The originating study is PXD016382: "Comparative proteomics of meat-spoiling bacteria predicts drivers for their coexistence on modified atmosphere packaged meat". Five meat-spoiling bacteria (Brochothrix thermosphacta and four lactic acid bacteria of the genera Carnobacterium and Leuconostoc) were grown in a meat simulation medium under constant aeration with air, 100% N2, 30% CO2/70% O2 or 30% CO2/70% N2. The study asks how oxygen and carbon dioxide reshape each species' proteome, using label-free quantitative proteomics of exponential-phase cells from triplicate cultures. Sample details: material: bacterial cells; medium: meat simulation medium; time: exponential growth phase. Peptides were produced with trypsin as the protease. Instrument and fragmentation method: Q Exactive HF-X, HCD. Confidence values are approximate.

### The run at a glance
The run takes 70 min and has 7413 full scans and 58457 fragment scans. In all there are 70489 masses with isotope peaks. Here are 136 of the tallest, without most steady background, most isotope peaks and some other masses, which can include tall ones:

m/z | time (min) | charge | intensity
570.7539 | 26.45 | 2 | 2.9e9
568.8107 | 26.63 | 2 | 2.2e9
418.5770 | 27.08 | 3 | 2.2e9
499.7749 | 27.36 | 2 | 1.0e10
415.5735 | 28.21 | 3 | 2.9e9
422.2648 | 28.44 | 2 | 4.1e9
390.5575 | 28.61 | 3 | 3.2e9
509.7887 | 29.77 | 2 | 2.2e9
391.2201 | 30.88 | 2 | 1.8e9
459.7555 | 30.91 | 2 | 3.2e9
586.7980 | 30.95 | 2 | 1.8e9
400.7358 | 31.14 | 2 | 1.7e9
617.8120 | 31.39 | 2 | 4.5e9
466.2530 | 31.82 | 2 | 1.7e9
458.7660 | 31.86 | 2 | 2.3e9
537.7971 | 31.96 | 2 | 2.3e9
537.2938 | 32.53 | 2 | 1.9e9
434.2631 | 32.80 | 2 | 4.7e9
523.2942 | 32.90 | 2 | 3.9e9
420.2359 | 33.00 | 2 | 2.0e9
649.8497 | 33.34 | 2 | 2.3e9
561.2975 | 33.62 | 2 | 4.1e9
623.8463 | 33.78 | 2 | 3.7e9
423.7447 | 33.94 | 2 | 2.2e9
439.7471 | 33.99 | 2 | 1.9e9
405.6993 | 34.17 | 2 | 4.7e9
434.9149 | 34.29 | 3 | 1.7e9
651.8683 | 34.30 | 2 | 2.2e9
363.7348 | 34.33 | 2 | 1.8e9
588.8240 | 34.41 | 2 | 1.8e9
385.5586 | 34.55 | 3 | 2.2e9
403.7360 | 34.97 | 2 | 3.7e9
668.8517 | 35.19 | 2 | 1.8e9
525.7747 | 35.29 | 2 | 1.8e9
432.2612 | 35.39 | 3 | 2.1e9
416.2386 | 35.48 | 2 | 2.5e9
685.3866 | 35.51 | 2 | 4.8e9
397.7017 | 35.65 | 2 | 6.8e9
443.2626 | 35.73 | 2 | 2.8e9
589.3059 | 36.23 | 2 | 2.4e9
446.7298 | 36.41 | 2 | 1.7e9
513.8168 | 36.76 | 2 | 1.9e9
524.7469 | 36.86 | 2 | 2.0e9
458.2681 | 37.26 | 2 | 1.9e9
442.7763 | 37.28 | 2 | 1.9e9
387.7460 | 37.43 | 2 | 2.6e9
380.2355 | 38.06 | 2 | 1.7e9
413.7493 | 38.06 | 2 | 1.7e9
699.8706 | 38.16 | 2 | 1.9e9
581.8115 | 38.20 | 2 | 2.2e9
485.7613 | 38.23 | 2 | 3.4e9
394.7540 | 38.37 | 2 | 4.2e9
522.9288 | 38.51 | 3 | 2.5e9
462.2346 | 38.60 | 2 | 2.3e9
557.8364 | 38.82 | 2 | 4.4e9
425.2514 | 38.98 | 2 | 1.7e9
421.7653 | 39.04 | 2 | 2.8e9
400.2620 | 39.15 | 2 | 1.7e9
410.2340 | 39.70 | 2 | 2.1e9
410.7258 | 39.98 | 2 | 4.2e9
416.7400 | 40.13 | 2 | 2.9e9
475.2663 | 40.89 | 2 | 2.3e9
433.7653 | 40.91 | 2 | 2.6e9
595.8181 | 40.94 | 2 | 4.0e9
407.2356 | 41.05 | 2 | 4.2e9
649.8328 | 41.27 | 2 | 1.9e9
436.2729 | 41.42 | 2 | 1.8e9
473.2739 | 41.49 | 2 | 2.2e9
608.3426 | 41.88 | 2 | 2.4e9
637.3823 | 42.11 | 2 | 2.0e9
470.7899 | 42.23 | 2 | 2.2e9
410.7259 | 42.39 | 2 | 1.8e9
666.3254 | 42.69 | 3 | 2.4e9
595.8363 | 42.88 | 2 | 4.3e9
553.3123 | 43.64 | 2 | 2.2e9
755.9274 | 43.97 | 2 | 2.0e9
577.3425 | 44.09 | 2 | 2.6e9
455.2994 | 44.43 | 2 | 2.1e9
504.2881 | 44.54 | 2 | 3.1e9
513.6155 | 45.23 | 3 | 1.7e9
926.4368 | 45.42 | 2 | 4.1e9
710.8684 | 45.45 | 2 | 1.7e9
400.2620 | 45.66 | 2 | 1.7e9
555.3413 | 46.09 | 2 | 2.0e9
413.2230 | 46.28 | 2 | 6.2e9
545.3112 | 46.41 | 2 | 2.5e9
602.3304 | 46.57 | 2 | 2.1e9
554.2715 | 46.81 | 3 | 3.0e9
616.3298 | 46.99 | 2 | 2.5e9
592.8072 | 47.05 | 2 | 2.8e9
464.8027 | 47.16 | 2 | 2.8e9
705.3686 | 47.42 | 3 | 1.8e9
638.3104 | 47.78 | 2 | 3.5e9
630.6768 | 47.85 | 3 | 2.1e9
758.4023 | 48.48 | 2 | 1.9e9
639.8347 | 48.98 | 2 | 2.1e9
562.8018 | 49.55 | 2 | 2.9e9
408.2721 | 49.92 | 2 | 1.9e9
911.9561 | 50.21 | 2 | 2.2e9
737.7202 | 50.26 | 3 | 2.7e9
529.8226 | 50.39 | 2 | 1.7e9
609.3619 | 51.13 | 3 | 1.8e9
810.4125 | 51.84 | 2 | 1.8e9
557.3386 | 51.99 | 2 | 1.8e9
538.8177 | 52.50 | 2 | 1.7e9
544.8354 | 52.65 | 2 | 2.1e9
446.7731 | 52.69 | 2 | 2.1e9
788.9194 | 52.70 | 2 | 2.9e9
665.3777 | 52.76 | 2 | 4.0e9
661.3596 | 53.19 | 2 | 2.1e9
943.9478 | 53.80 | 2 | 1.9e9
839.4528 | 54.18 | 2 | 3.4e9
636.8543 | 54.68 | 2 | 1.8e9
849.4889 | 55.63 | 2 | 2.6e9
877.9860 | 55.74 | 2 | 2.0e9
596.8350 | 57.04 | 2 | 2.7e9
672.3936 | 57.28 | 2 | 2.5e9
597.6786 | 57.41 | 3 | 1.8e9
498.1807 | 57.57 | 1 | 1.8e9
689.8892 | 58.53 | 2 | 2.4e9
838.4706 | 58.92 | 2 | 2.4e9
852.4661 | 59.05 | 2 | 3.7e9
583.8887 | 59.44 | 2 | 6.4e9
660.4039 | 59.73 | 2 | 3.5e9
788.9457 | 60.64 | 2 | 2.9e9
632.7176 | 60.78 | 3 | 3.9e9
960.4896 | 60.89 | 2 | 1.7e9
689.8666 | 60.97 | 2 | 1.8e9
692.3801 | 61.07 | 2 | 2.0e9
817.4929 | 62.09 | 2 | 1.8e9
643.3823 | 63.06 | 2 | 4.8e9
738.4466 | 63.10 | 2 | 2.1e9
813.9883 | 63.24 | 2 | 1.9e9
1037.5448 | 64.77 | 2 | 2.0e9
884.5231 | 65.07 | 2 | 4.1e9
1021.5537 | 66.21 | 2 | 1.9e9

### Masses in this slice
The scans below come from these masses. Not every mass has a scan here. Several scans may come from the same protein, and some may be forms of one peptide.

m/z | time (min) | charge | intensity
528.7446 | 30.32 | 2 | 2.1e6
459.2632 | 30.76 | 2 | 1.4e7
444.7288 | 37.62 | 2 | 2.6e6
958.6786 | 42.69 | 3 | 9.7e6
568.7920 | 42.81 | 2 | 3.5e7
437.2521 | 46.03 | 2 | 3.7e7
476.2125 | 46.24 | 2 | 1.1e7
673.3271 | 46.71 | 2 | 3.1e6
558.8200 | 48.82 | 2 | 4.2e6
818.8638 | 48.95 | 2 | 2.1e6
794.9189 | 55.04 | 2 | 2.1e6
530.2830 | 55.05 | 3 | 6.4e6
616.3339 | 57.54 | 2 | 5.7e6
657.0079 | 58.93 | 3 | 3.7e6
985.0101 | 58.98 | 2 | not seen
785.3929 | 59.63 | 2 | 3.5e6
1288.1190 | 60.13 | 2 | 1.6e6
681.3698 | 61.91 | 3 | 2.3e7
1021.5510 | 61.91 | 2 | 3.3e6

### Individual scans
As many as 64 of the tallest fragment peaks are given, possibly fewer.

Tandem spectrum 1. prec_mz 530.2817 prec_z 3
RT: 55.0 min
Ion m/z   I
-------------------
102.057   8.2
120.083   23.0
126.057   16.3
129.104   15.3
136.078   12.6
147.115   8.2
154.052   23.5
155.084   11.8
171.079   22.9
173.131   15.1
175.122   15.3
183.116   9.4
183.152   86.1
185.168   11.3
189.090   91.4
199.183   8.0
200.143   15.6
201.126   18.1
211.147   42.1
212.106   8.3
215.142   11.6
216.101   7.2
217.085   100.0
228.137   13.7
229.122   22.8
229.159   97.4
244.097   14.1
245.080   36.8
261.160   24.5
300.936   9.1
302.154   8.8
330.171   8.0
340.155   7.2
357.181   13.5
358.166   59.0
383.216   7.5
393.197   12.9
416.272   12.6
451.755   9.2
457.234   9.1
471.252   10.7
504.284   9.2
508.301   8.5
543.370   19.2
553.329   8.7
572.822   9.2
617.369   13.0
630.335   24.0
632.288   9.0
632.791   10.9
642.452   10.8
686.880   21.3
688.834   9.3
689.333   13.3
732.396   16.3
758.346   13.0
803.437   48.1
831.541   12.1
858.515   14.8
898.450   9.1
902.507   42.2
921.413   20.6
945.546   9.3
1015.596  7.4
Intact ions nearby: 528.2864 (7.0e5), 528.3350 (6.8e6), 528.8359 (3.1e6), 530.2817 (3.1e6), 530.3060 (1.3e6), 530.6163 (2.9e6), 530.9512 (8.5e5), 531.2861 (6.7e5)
First choice: SEIDEIVADLKDNK
Match confidence: 99%
Annotated peaks: y1 +K (147.115) | y2 +N (261.160) | y4 +KD (504.284) | y5 +L (617.369) | y6 +D (732.396) | y7 +A (803.437) | y8 +V (902.507) | y8^2 (451.755) | y9 +I (1015.596) | y9^2 (508.301) | y10^2 +E (572.822) | y11^2 +D (630.335) | y12^2 +I (686.880) | b2 +SE (217.085) | b3 +I (330.171) | y1-18 (129.104) | a2 (189.090) | internal-EID-18 (340.155) | internal-EID (358.166) | internal-DEIV (457.234) | internal-IDEI (471.252) | imm E (102.057)

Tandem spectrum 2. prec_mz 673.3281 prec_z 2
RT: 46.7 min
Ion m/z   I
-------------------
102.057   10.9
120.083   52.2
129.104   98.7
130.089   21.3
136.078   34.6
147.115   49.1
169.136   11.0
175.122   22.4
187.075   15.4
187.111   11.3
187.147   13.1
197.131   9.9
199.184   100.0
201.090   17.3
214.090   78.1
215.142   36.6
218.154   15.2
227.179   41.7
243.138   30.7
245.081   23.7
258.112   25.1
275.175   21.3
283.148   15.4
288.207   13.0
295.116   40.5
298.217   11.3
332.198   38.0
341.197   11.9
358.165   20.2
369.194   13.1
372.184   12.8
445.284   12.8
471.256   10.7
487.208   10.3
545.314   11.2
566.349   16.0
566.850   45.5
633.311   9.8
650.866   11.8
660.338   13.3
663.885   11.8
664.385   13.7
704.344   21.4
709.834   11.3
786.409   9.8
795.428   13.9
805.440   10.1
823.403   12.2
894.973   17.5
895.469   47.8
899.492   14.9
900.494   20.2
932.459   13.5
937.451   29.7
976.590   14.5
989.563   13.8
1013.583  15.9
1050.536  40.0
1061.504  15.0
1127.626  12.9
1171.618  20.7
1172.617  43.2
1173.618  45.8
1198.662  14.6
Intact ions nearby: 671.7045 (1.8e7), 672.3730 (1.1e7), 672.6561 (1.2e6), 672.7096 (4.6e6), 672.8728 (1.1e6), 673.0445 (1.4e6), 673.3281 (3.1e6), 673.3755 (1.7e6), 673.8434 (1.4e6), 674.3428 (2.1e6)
First choice: FM[Oxidation]INYDEIQR with an M+1 precursor
Match confidence: 95%
Annotated peaks: y1 +R (175.122) | y4 +EIQ (545.314) | y5 +D (660.338) | y6 +Y (823.403) | y7 +N (937.451) | y8 +I (1050.536) | b2 +FM[Oxidation] (295.116) | imm E (102.057) | imm F (120.083) | imm Y (136.078)

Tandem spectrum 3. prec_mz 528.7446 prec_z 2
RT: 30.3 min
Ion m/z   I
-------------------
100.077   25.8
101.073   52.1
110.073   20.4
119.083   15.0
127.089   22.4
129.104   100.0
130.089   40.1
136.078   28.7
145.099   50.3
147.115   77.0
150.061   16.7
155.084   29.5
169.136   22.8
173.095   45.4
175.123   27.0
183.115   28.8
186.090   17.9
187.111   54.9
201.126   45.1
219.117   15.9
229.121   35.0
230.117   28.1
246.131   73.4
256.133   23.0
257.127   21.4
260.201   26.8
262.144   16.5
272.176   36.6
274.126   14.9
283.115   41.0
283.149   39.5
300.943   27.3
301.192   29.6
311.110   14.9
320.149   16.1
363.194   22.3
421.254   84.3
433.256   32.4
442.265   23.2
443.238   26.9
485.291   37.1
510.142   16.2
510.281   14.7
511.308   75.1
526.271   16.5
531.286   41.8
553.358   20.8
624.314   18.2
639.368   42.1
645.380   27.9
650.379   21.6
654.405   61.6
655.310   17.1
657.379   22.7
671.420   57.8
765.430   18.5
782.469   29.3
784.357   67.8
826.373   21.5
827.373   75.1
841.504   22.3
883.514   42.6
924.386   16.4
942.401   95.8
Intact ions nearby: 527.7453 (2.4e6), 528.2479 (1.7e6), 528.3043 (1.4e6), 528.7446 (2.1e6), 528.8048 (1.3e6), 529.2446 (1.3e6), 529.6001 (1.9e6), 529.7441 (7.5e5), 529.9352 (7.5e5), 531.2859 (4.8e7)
First choice: M[Oxidation]QYQLDDK
Match confidence: 85%
Annotated peaks: y1 +K (147.115) | y2 +D (262.144) | y1-17 (130.089) | imm Y (136.078)

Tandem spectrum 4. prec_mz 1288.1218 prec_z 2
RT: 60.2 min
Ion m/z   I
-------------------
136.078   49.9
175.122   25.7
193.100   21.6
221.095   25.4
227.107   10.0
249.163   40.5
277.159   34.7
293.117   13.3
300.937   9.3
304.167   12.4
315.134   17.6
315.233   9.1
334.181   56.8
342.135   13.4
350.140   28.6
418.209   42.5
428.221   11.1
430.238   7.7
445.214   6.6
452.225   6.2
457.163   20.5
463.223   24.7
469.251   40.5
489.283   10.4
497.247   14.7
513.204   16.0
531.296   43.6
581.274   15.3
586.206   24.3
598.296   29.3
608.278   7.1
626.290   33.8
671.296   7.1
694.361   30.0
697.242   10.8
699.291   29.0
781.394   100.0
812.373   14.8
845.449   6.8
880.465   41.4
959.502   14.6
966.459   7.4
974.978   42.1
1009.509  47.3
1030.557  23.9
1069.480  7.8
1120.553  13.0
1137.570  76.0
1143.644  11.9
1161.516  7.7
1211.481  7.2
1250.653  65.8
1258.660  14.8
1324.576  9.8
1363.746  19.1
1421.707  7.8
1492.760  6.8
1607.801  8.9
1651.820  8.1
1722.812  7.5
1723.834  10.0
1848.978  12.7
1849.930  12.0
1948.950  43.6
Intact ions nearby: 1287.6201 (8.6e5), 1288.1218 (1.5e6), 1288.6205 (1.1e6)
First choice: YLGYEPEDDEIIQEVSYLNER with an M+1 precursor
Match confidence: 99%
Annotated peaks: y1 +R (175.122) | y2 +E (304.167) | y3 +N (418.209) | y4 +L (531.296) | y5 +Y (694.361) | y6 +S (781.394) | y7 +V (880.465) | y8 +E (1009.509) | y9 +Q (1137.570) | y10 +I (1250.653) | y11 +I (1363.746) | y13 +DE (1607.801) | y16 +PED (1948.950) | y16^2 (974.978) | b2 +YL (277.159) | b3 +G (334.181) | b4 +Y (497.247) | b5 +E (626.290) | b10 (1211.481) | b11 +I (1324.576) | y9-17 (1120.553) | y16-17^2 (966.459) | b5-18 (608.278) | a2 (249.163) | a4 (469.251) | a5 (598.296) | internal-GY-28 (193.100) | internal-GY (221.095) | internal-EP (227.107) | internal-YE (293.117) | internal-PED (342.135) | internal-GYE (350.140) | internal-PEDD (457.163) | internal-LGYE (463.223) | internal-PEDDE (586.206) | internal-PEDDEI (699.291) | imm Y (136.078)

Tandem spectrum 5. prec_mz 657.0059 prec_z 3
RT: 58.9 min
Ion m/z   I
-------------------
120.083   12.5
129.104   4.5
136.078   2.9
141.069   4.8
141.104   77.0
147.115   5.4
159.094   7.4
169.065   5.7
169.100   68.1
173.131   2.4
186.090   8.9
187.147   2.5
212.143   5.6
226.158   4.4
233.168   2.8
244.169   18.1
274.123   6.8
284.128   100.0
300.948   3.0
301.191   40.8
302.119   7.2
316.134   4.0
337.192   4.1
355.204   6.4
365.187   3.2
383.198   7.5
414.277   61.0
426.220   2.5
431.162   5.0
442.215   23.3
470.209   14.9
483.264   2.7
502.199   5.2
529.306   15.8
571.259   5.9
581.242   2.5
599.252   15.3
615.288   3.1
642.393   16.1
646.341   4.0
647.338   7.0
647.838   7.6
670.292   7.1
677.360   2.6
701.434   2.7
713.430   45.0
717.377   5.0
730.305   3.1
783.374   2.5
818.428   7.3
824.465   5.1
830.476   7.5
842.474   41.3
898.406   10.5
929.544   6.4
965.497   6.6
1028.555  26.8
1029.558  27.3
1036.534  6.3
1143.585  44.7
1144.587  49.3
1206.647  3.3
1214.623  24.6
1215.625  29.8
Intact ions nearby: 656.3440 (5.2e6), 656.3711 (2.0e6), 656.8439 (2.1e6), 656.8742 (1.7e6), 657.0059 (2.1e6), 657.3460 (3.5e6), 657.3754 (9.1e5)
First choice: ANTDTLFGLAFTAYQAHK
Match confidence: 90%
Annotated peaks: y1 +K (147.115) | y5 (646.341) | y6 +A (717.377) | y7 +T (818.428) | y8 +F (965.497) | y9 +A (1036.534) | y11 +GL (1206.647) | y12^2 +F (677.360) | b2 +AN (186.090) | y1-18 (129.104) | b2-17 (169.065) | imm F (120.083) | imm Y (136.078)

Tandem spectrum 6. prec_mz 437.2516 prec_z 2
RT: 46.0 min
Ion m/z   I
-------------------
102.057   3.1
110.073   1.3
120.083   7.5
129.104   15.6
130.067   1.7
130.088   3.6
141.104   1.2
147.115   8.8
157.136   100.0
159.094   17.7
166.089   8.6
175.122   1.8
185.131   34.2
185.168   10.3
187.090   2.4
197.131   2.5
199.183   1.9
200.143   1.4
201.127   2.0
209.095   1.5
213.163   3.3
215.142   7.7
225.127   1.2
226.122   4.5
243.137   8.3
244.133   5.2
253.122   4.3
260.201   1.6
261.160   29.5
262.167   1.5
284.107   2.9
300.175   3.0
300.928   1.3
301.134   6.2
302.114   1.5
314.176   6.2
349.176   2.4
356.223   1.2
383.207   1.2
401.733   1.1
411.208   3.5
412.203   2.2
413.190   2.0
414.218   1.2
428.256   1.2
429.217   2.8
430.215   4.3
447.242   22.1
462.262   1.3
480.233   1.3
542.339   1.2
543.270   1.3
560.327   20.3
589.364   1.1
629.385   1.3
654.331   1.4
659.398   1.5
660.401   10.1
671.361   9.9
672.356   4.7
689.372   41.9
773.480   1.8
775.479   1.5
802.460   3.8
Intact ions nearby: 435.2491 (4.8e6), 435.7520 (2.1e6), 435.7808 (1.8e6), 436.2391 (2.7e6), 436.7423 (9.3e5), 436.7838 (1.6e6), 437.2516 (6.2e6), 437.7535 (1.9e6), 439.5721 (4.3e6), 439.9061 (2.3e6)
First choice: ALELWNK
Match confidence: 99%
Annotated peaks: y1 +K (147.115) | y2 +N (261.160) | y3 +W (447.242) | y4 +L (560.327) | y5 +E (689.372) | y6 +L (802.460) | y6^2 (401.733) | b2 +AL (185.131) | b3 +E (314.176) | y1-18 (129.104) | y1-17 (130.088) | y2-17 (244.133) | y3-17 (430.215) | y5-18 (671.361) | a2 (157.136) | internal-LE-28 (215.142) | internal-LE-18 (225.127) | internal-LE (243.137) | internal-LW (300.175) | internal-WN (301.134) | internal-LEL (356.223) | internal-ELW-18 (411.208) | internal-LWN (414.218) | internal-ELW (429.217) | imm E (102.057) | imm W (159.094)

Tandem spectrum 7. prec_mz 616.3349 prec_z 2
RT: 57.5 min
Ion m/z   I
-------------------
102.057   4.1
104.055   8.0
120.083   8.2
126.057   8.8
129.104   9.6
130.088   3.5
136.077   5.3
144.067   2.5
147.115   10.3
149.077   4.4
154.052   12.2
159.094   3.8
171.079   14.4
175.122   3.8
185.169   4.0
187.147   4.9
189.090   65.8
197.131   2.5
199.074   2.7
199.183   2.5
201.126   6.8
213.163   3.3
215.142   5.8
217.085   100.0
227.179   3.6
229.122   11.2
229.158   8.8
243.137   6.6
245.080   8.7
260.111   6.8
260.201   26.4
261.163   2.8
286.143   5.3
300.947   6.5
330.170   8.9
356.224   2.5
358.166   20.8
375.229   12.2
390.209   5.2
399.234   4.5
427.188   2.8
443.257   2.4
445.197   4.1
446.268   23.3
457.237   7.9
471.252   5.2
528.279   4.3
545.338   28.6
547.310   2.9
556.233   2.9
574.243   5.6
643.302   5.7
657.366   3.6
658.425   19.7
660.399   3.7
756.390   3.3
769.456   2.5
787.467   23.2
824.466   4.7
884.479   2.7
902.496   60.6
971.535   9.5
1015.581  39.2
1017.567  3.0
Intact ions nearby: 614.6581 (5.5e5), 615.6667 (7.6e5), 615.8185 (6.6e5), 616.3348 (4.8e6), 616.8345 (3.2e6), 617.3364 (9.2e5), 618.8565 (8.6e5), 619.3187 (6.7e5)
Relative to scan 1, the neutral mass is about 357.17 Da lighter. Recurring here: scan 1's b2, b3 and y1. Shifted by that mass: that scan's y5 to 260.201 (y2 here), y6 to 375.229 (y3 here), y7 to 446.268 (y4 here), y8 to 545.338 (y5 here), y9 to 658.425 (y6 here).
First choice: SEIDEIVADLK
Match confidence: 99%
Annotated peaks: y1 +K (147.115) | y2 +L (260.201) | y3 +D (375.229) | y4 +A (446.268) | y5 +V (545.338) | y6 +I (658.425) | y7 +E (787.467) | y8 +D (902.496) | y9 +I (1015.581) | b2 +SE (217.085) | b3 +I (330.170) | b4 +D (445.197) | b5 +E (574.243) | y1-18 (129.104) | y1-17 (130.088) | y7-18 (769.456) | y8-18 (884.479) | b2-18 (199.074) | b4-18 (427.188) | b5-18 (556.233) | a2 (189.090) | internal-IV-28 (185.169) | internal-ID-28 (201.126) | internal-IV (213.163) | internal-EI-28 (215.142) | internal-ID (229.122) | internal-EI (243.137) | internal-DE (245.080) | internal-VAD (286.143) | internal-EID (358.166) | internal-DEIV (457.237) | internal-IDEI (471.252) | imm E (102.057)

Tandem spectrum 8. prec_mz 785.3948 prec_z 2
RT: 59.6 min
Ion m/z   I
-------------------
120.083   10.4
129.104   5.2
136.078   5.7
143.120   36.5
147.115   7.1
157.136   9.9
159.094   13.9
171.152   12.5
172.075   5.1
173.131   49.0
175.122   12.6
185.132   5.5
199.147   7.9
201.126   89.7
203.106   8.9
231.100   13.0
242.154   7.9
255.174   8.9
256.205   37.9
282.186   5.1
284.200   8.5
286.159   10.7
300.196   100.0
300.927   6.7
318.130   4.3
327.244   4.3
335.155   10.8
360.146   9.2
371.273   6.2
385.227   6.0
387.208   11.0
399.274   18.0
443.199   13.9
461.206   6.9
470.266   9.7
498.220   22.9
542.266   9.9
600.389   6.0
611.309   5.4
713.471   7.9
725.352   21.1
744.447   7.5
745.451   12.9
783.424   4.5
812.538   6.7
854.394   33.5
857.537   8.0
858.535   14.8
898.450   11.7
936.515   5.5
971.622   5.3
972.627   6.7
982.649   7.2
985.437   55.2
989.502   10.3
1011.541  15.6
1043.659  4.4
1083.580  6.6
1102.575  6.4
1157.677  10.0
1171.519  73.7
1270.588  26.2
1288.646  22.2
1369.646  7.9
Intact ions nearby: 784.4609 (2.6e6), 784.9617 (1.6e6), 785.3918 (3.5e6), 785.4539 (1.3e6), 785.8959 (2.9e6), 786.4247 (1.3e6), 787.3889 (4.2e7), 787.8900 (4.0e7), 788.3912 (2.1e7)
First choice: SIVVWMENIYC[Carbamidomethyl]R
Match confidence: 99%
Annotated peaks: y1 +R (175.122) | y2 +C[Carbamidomethyl] (335.155) | y3 +Y (498.220) | y4 +I (611.309) | y5 +N (725.352) | y6 +E (854.394) | y7 +M (985.437) | y8 +W (1171.519) | y9 +V (1270.588) | b2 +SI (201.126) | b3 +V (300.196) | y2-17 (318.130) | b3-18 (282.186) | a2 (173.131) | internal-VV-28 (171.152) | internal-VV (199.147) | internal-VW (286.159) | internal-VVW (385.227) | imm Y (136.078) | imm W (159.094)

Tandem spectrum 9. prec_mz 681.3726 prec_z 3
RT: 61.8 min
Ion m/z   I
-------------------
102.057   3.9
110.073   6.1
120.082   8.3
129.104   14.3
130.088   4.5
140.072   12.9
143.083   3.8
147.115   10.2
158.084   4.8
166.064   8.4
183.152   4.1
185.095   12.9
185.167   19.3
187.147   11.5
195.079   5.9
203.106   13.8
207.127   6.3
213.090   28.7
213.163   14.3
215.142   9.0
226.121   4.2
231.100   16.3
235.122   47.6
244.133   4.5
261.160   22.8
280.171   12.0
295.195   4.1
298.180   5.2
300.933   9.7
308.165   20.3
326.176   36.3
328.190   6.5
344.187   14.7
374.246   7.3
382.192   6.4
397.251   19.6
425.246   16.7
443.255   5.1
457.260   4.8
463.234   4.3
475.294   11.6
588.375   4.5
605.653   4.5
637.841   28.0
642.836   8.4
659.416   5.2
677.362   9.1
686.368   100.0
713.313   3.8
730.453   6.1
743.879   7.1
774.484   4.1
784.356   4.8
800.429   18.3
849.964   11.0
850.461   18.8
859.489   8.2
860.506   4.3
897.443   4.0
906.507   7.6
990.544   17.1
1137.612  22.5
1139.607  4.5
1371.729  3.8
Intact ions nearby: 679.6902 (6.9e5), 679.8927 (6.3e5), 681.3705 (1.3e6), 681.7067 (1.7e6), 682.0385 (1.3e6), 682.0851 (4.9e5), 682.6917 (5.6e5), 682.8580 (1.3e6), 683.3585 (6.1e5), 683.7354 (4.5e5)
First choice: ETLVLDPHFMEAALTLNK
Match confidence: 99%
Annotated peaks: y1 +K (147.115) | y2 +N (261.160) | y3 +L (374.246) | y4 +T (475.294) | y5 +L (588.375) | y6 +A (659.416) | y7 +A (730.453) | y8 +E (859.489) | y9 +M (990.544) | y10 +F (1137.612) | y11^2 +H (637.841) | y12 +P (1371.729) | y12^2 (686.368) | y13^2 +D (743.879) | y14^2 +L (800.429) | y15^2 +V (849.964) | y16^2 +L (906.507) | b2 +ET (231.100) | b3 +L (344.187) | b4 +V (443.255) | y1-18 (129.104) | y1-17 (130.088) | y2-17 (244.133) | y12-18^2 (677.362) | b2-18 (213.090) | b3-18 (326.176) | b4-18 (425.246) | a1 (102.057) | a2 (203.106) | internal-AA (143.083) | internal-LV-28 (185.167) | internal-TL-28 (187.147) | internal-PH-28 (207.127) | internal-LV (213.163) | internal-TL (215.142) | internal-PH (235.122) | internal-VLD (328.190) | internal-PHF (382.192) | internal-LDPH (463.234) | internal-PHFMEA (713.313) | imm H (110.073) | imm F (120.082) | y15^2 M+1 (850.461)

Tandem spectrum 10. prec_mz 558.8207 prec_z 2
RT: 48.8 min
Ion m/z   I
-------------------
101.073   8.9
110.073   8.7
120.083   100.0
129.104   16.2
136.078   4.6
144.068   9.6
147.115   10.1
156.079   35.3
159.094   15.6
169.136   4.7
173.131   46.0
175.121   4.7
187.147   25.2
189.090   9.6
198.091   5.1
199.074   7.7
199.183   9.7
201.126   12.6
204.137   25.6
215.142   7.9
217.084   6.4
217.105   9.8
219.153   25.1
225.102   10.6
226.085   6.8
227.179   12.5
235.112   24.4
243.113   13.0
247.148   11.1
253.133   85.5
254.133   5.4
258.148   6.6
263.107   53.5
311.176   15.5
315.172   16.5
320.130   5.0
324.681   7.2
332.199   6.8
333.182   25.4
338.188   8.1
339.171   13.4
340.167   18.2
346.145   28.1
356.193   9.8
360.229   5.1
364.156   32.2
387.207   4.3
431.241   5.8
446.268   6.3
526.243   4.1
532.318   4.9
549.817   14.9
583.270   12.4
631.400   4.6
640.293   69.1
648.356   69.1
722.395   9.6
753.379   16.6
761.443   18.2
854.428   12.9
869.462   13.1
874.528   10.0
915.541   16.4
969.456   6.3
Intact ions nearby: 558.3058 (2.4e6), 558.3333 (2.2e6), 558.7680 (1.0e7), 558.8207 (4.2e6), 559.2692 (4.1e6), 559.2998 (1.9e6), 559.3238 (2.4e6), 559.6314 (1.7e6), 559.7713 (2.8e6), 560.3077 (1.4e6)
First choice: QNILPFQTR
Match confidence: 99%
Annotated peaks: y1 +R (175.121) | y5 (648.356) | y5^2 (324.681) | y6 +L (761.443) | y7 +I (874.528) | b2 +QN (243.113) | y3-17 (387.207) | b2-18 (225.102) | b2-17 (226.085) | b3-18 (338.188) | b3-17 (339.171) | a1 (101.073) | precursor-18^2 (549.817) | imm F (120.083)

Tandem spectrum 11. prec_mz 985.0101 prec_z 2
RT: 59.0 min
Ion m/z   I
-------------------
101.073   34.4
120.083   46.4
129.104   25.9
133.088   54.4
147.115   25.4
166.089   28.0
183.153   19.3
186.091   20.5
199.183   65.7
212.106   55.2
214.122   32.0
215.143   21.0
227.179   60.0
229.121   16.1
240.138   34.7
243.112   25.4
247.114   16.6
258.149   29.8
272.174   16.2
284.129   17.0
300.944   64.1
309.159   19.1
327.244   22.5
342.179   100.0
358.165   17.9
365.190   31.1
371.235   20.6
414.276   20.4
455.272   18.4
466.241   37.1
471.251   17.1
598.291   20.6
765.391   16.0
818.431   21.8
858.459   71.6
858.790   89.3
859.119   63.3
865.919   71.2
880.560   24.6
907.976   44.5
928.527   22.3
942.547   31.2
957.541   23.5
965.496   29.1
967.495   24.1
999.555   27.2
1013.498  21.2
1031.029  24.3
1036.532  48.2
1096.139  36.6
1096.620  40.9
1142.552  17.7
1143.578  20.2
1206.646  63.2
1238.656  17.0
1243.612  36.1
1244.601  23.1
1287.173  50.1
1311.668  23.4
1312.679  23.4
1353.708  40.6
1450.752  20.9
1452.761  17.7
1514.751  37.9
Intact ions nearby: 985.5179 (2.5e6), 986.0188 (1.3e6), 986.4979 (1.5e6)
Same neutral mass as scan 5, in a different charge state and at about the same time. The peaks in common include that scan's b2, y1, y7, y8, y9 and y11.
First choice: ANTDTLFGLAFTAYQAHK
Match confidence: 90%
Annotated peaks: y1 +K (147.115) | y7 (818.431) | y8 +F (965.496) | y9 +A (1036.532) | y11 +GL (1206.646) | y12 +F (1353.708) | b2 +AN (186.091) | y1-18 (129.104) | y4-17 (466.241) | b6-18 (598.291) | imm Q (101.073) | imm F (120.083)

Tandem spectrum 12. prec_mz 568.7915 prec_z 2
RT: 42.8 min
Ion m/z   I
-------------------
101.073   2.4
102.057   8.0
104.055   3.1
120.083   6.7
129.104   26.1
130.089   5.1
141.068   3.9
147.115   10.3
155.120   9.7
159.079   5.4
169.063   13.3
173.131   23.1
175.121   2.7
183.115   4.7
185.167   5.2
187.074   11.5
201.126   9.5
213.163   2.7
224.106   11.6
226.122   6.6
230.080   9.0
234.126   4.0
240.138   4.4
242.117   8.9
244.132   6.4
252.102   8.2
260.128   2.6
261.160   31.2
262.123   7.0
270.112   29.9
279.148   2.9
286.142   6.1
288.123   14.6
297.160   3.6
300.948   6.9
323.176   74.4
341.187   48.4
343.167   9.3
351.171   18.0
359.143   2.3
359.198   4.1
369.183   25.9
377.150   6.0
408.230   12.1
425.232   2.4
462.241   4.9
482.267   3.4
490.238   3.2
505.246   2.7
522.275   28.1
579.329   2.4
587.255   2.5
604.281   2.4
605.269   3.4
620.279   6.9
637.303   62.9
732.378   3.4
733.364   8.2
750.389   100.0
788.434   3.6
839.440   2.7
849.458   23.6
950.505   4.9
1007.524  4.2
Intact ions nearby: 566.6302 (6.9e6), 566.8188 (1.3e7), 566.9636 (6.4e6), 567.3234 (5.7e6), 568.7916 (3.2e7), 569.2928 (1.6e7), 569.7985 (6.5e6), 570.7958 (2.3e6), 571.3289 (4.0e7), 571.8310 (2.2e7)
First choice: EGTVLDNFNK
Match confidence: 99%
Annotated peaks: y1 +K (147.115) | y2 +N (261.160) | y3 +F (408.230) | y4 +N (522.275) | y5 +D (637.303) | y6 +L (750.389) | y7 +V (849.458) | y7^2 (425.232) | y8 +T (950.505) | y9 +G (1007.524) | b2 +EG (187.074) | b3 +T (288.123) | y1-18 (129.104) | y1-17 (130.089) | y2-17 (244.132) | y4-17 (505.246) | y5-17 (620.279) | y6-18 (732.378) | y6-17 (733.364) | b2-18 (169.063) | b3-18 (270.112) | b4-18 (369.183) | b5-18 (482.267) | a1 (102.057) | a2 (159.079) | a3 (260.128) | internal-TV-28 (173.131) | internal-TV-18 (183.115) | internal-VL-28 (185.167) | internal-TV (201.126) | internal-VL (213.163) | internal-DN (230.080) | internal-NF-28 (234.126) | internal-NF (262.123) | internal-LDN (343.167) | internal-DNF (377.150) | internal-LDNF (490.238) | imm F (120.083)

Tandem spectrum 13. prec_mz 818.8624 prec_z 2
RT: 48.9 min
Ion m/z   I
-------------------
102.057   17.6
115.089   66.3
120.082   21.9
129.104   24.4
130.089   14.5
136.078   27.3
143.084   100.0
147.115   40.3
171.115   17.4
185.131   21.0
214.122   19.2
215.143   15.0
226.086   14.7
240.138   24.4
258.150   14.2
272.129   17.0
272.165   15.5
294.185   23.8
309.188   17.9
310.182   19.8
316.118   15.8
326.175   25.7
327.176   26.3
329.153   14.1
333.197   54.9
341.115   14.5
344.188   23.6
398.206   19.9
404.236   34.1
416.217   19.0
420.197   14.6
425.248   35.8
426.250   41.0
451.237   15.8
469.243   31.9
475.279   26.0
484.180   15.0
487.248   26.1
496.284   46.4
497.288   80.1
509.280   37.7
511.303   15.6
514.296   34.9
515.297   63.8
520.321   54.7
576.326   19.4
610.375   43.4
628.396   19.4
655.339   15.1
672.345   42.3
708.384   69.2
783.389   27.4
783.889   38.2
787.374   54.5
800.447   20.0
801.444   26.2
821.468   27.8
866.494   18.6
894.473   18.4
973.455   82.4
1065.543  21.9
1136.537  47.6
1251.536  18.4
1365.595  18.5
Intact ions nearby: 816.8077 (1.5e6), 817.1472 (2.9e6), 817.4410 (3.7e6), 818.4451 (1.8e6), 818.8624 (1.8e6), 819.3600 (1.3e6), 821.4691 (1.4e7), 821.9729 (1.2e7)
First choice: AAENDYWDYSQFK
Match confidence: 99%
Annotated peaks: y1 +K (147.115) | y2 +F (294.185) | y4 +SQ (509.280) | y5 +Y (672.345) | y6 +D (787.374) | y7 +W (973.455) | y10 +NDY (1365.595) | b2 +AA (143.084) | b3 +E (272.129) | y1-18 (129.104) | y1-17 (130.089) | y3-18 (404.236) | b5-17 (484.180) | a2 (115.089) | imm E (102.057) | imm F (120.082) | imm Y (136.078)

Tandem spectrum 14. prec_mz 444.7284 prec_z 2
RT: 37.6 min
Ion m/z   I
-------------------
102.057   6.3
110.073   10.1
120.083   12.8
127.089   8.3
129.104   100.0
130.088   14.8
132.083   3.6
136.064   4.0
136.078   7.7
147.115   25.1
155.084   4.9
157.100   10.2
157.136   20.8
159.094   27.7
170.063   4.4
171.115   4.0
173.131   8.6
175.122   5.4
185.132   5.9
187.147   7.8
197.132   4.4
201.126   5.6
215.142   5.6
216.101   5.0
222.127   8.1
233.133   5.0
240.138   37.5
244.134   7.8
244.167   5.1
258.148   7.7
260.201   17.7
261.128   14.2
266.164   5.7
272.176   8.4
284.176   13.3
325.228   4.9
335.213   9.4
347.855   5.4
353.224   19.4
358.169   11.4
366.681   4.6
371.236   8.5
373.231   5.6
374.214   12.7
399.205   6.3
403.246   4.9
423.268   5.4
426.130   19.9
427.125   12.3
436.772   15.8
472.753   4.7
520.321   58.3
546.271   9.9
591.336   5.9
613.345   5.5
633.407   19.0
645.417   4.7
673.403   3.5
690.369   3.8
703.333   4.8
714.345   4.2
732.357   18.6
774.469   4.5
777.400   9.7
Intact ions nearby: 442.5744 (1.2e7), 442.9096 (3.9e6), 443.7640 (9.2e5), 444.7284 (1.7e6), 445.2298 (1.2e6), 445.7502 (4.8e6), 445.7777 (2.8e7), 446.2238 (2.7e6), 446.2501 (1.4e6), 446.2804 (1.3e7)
First choice: GVWFDHK
Match confidence: 99%
Annotated peaks: y1 +K (147.115) | y2 +H (284.176) | y3 +D (399.205) | y4 +F (546.271) | y5 +W (732.357) | y5^2 (366.681) | b2 +GV (157.100) | y1-17 (130.088) | y2-18 (266.164) | y5-18 (714.345) | y5-17^2 (358.169) | a2 (129.104) | imm H (110.073) | imm F (120.083) | imm W (159.094)

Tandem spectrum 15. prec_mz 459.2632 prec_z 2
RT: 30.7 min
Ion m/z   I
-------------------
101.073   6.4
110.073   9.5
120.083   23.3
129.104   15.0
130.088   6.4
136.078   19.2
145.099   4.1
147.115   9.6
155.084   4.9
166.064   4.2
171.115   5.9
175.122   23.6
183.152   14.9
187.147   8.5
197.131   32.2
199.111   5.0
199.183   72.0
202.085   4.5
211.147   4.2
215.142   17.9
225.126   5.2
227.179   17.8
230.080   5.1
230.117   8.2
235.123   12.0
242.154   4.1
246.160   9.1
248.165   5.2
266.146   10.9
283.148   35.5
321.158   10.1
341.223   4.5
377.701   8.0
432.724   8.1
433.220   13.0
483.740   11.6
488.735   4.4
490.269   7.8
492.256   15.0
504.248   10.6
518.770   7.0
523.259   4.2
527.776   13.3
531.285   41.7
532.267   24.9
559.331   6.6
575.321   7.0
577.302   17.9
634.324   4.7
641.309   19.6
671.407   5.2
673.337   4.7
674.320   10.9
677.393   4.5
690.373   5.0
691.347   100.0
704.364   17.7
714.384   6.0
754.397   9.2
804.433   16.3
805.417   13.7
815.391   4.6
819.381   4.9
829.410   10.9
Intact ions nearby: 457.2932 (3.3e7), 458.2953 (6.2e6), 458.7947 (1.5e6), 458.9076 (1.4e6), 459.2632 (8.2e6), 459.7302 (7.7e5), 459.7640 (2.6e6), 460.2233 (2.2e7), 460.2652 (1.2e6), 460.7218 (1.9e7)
First choice: IINSSIDR
Match confidence: 99%
Annotated peaks: y1 +R (175.122) | y4 +SID (490.269) | y5 +S (577.302) | y6 +N (691.347) | y7 +I (804.433) | b2 +II (227.179) | b3 +N (341.223) | y6-18 (673.337) | y6-17 (674.320) | a2 (199.183)

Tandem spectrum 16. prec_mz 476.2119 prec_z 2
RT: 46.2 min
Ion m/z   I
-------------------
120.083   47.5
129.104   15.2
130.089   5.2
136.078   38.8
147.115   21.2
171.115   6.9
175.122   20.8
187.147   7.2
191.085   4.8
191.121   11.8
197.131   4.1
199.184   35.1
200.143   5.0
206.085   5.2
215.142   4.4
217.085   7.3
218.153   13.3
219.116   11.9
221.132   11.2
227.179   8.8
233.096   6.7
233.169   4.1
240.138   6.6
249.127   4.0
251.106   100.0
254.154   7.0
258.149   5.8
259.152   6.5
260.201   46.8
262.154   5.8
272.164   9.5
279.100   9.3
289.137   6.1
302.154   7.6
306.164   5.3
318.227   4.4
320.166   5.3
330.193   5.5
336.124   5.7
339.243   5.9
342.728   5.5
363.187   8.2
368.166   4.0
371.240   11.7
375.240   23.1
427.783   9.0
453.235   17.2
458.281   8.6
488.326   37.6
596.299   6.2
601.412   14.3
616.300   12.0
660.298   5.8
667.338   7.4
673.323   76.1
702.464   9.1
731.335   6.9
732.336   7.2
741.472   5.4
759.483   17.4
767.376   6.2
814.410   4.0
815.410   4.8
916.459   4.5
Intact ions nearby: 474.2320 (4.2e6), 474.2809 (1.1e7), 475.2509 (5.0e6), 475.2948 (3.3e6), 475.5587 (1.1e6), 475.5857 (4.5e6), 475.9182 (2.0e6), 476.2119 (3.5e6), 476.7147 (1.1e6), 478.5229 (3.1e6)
First choice: DYGYFMR
Match confidence: 99%
Annotated peaks: y1 +R (175.122) | y2 +M (306.164) | y3 +F (453.235) | y4 +Y (616.300) | y5 +G (673.323) | b2 +DY (279.100) | b3 +G (336.124) | y2-17 (289.137) | a2 (251.106) | internal-GYF (368.166) | imm F (120.083) | imm Y (136.078)

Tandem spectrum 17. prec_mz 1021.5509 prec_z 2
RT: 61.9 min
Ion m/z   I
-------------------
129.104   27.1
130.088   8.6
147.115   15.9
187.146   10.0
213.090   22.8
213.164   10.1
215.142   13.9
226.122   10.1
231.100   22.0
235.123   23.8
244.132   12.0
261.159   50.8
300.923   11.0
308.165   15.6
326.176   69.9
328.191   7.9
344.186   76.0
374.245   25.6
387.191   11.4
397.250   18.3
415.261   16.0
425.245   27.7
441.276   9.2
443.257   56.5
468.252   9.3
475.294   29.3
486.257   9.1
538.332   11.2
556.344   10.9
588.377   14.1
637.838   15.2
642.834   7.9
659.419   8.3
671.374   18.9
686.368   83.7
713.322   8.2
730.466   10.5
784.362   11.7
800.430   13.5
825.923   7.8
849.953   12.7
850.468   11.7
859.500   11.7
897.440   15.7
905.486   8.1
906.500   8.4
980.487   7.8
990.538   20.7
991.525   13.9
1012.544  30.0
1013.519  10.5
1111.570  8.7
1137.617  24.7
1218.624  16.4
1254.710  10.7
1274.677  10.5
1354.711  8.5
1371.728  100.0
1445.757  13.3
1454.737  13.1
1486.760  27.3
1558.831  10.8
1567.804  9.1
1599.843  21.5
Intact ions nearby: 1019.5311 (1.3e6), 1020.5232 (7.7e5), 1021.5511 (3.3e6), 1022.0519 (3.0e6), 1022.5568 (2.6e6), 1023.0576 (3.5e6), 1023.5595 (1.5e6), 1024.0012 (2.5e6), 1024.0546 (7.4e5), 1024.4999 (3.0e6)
The same neutral mass as scan 9, at another charge and at about the same time. The peaks in common include scan 9's y9, y10, y11^2, y12, y12^2, y14^2, y15^2 and y16^2.
First choice: ETLVLDPHFMEAALTLNK
Match confidence: 99%
Annotated peaks: y1 +K (147.115) | y2 +N (261.159) | y3 +L (374.245) | y4 +T (475.294) | y5 +L (588.377) | y6 +A (659.419) | y8 +EA (859.500) | y9 +M (990.538) | y10 +F (1137.617) | y11 +H (1274.677) | y11^2 (637.838) | y12 +P (1371.728) | y12^2 (686.368) | y13 +D (1486.760) | y14 +L (1599.843) | y14^2 (800.430) | y15^2 +V (849.953) | y16^2 +L (906.500) | b2 +ET (231.100) | b3 +L (344.186) | b4 +V (443.257) | b5 +L (556.344) | b6 +D (671.374) | b8 +PH (905.486) | b14 (1567.804) | y1-18 (129.104) | y1-17 (130.088) | y2-17 (244.132) | y12-17 (1354.711) | b2-18 (213.090) | b3-18 (326.176) | b4-18 (425.245) | b5-18 (538.332) | b15-18^2 (825.923) | a4 (415.261) | precursor-18^2 (1012.544) | internal-TL-28 (187.146) | internal-LV (213.164) | internal-TL (215.142) | internal-PH (235.123) | internal-VLD (328.191) | internal-LVLD (441.276) | internal-PHFMEA (713.322)

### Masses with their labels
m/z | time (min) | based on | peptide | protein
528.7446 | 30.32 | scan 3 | M[Oxidation]QYQLDDK | dptG
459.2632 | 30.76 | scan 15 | IINSSIDR | dptG
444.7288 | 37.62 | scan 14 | GVWFDHK | dptG
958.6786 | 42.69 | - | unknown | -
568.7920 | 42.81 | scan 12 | EGTVLDNFNK | ypiA
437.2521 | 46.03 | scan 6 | ALELWNK | ypiA
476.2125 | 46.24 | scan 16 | DYGYFMR | ypiA
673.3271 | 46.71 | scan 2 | FM[Oxidation]INYDEIQR with an M+1 precursor | dptG
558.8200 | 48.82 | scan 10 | QNILPFQTR | dptG
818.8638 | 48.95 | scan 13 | AAENDYWDYSQFK | dptG
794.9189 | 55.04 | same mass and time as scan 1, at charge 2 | SEIDEIVADLKDNK | dptG
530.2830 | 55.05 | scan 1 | SEIDEIVADLKDNK | dptG
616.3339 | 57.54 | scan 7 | SEIDEIVADLK | dptG
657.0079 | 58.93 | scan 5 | ANTDTLFGLAFTAYQAHK | ypiA
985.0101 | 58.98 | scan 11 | ANTDTLFGLAFTAYQAHK | ypiA
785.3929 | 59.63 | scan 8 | SIVVWMENIYC[Carbamidomethyl]R | dptG
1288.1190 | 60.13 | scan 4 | YLGYEPEDDEIIQEVSYLNER with an M+1 precursor | ypiA
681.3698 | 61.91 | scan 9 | ETLVLDPHFMEAALTLNK | ypiA
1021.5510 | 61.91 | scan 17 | ETLVLDPHFMEAALTLNK | ypiA

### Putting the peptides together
- Scans 1, 2, 3, 7, 8, 10, 13, 14 and 15: 9 peptides of DNA phosphorothioation-dependent restriction protein DptG (dptG, A0A1D2LJZ5). These scans cover residues 1-8, 22-30, 66-73, 136-149, 285-297, 314-325, 373-382 and 429-435 of its 466 residues.
- Scans 4, 5, 6, 9, 11, 12, 16 and 17: 6 peptides of Uncharacterized protein (ypiA, A0A2X0QDF5). These scans cover residues 205-222, 266-275, 300-317, 383-389 and 397-424 of its 425 residues.